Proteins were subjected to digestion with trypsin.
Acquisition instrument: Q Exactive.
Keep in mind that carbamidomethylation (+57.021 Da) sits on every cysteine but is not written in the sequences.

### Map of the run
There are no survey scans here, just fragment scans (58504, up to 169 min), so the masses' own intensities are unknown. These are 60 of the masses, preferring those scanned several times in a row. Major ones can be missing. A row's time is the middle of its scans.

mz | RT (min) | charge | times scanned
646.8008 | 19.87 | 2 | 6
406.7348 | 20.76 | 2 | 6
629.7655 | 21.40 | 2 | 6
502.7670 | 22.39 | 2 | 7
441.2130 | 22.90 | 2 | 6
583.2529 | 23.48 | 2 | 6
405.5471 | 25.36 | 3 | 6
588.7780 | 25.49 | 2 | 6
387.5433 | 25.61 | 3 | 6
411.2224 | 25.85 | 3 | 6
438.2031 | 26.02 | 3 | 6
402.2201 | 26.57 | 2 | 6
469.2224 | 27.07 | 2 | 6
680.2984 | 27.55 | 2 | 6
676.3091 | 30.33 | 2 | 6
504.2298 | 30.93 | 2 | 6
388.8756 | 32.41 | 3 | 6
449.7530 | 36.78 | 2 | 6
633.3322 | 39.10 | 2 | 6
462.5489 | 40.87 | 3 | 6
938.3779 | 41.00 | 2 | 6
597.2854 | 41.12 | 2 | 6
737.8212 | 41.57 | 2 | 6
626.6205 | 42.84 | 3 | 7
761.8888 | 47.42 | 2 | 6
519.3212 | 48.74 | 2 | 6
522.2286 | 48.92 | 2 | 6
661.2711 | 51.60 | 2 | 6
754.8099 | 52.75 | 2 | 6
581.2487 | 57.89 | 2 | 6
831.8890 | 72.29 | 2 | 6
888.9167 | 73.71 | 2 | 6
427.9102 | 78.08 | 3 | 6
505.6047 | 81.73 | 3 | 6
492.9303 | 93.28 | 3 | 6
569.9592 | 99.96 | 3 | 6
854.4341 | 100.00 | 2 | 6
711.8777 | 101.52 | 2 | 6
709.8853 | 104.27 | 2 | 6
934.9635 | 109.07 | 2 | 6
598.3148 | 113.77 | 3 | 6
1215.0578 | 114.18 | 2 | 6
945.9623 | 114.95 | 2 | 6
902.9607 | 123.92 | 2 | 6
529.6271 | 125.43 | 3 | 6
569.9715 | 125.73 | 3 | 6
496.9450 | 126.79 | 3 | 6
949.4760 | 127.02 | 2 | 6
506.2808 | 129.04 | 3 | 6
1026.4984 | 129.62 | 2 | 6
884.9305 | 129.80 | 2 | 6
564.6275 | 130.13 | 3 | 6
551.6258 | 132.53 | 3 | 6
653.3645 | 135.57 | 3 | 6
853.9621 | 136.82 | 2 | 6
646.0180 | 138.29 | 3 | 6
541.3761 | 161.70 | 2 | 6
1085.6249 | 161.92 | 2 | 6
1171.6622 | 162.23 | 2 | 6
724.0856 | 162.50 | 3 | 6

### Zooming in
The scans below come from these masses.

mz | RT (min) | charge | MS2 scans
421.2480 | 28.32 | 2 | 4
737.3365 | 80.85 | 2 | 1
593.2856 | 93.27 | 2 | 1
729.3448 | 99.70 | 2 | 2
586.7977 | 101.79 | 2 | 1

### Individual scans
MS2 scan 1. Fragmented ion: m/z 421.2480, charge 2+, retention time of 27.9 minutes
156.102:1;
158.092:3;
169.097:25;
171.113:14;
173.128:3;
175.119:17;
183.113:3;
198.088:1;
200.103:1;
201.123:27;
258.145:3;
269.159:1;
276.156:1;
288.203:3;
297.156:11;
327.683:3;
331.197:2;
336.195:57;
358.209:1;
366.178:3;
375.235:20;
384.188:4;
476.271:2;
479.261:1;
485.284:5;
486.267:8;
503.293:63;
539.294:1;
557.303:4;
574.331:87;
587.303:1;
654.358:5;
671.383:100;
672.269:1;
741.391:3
Matched peaks: y1-NH3 = 158.092, int PA = 169.097, b2 = 171.113, int SL-CO = 173.128, y1 = 175.119, int SL-H2O = 183.113, int AGA = 200.103, int SL = 201.123, y2 = 288.203, int PAGA = 297.156, y7-NH3^2+ = 327.683, y7^2+ = 336.195, y3-NH3 = 358.209, y3 = 375.235, int PAGAS = 384.188, y5-H2O = 485.284, y5-NH3 = 486.267, y5 = 503.293, y6-NH3 = 557.303, y6 = 574.331, y7-NH3 = 654.358, y7 = 671.383
Possible identities:
- LGPAGASLR (confidence 0.95)

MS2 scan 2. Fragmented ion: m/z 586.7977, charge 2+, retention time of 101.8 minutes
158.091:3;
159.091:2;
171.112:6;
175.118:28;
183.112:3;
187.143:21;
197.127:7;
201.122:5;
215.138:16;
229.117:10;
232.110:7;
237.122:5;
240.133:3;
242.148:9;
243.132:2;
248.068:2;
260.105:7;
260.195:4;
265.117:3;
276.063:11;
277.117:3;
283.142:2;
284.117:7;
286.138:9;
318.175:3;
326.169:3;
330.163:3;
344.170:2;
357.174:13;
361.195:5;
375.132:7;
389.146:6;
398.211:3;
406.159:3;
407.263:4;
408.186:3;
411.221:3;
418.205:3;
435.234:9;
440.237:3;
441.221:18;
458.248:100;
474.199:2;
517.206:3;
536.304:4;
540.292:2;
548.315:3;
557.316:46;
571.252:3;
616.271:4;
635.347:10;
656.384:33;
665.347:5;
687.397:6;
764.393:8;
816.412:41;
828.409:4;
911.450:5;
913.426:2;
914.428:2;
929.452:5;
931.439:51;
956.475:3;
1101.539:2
Matched peaks: a2 = 215.138, b2 = 243.132, y2 = 260.195, b3-H2O = 326.169, y3 = 407.263, y4 = 536.304, y5 = 665.347, y6 = 828.409, y7-H2O = 911.450, y7 = 929.452
Possible identities:
- ELTYEEFIK via the M+1 peak (confidence 0.90)

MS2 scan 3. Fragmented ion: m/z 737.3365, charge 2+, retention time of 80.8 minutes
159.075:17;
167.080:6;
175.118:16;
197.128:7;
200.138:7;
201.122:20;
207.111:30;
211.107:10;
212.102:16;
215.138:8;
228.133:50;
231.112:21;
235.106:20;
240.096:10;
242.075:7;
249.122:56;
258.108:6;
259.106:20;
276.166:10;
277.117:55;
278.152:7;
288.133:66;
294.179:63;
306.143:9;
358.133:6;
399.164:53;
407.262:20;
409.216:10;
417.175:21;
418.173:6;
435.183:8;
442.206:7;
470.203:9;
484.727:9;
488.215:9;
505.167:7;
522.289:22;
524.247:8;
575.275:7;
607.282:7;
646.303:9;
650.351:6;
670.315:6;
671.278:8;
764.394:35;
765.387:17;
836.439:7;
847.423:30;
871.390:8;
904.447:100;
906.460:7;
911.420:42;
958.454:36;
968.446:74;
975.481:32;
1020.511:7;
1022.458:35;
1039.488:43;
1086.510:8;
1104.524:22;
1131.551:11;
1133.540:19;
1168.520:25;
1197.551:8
Matched peaks: y1 = 175.118, a2 = 249.122, b2-H2O = 259.106, b2 = 277.117, a3 = 306.143, y3 = 409.216, b4-H2O = 417.175, b4 = 435.183, y8^2+ = 484.727, b5-H2O = 488.215, y4 = 524.247, y5-CH4SO = 607.282, y5 = 671.278, y7 = 871.390, y8-CH4SO = 904.447, y8 = 968.446, y9-CH4SO = 975.481, y9-NH3 = 1022.458, y9 = 1039.488, y11 = 1197.551
Possible identities:
- EFGTAPSIM[+15.9949]DYAR (confidence 0.99)

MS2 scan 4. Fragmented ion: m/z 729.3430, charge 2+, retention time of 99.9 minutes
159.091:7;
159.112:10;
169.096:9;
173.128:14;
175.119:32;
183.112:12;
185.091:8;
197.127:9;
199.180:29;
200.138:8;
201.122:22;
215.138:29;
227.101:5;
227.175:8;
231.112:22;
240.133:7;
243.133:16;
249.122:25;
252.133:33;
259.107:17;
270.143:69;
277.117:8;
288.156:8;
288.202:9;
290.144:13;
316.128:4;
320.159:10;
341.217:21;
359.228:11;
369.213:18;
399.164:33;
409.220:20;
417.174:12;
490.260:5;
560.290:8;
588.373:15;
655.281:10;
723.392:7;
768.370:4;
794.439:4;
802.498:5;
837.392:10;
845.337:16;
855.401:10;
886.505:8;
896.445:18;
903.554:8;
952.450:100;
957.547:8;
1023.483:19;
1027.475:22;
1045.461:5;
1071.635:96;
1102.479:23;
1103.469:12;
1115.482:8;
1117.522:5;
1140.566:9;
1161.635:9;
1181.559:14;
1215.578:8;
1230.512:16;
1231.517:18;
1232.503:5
Relative to scan 3, the neutral mass is about 15.99 Da lighter. Shared peaks include that scan's b2, y1 and y3. Moved by the same mass: that scan's y5 to 655.281, y7 to 855.401, y8 to 952.450, y9 to 1023.483, y11 to 1181.559.
Matched peaks: y1 = 175.119, a2 = 249.122, int TAP-H2O = 252.133, b2-H2O = 259.107, int TAP = 270.143, b2 = 277.117, b3-H2O = 316.128, int APSI = 369.213, y3 = 409.220, b4-H2O = 417.174, y5 = 655.281, y6 = 768.370, y7-H2O = 837.392, y7 = 855.401, y8 = 952.450, y9 = 1023.483, y11 = 1181.559
Possible identities:
- EFGTAPSIMDYAR (confidence 0.99)

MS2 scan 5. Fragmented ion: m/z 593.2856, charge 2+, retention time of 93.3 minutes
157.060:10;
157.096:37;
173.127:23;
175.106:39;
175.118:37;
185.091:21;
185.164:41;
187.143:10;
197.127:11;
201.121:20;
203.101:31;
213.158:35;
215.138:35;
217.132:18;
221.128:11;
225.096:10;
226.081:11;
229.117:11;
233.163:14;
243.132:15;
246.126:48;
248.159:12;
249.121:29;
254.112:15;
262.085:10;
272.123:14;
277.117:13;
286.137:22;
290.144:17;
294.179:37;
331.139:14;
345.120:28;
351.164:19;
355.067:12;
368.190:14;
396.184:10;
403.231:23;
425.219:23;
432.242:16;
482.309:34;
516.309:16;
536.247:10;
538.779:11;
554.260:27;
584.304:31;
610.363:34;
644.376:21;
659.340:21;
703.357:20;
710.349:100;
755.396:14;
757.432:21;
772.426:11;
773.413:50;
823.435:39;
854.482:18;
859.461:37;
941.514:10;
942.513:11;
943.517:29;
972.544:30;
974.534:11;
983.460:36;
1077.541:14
Matched peaks: a2 = 175.106, b2-H2O = 185.091, b2 = 203.101, int GVE = 286.137, y2 = 294.179, int CIG = 331.139, b3-H2O = 345.120, y3 = 425.219, y4-H2O = 536.247, y4 = 554.260, y6 = 710.349, y7 = 823.435, y8 = 983.460
Possible identities:
- TTCIGVEMFK (confidence 0.99)

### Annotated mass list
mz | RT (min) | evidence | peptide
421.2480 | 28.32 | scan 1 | LGPAGASLR
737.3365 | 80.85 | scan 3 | EFGTAPSIM[+15.9949]DYAR
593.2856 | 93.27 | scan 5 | TTCIGVEMFK
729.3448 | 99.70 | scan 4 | EFGTAPSIMDYAR
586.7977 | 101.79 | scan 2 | ELTYEEFIK via the M+1 peak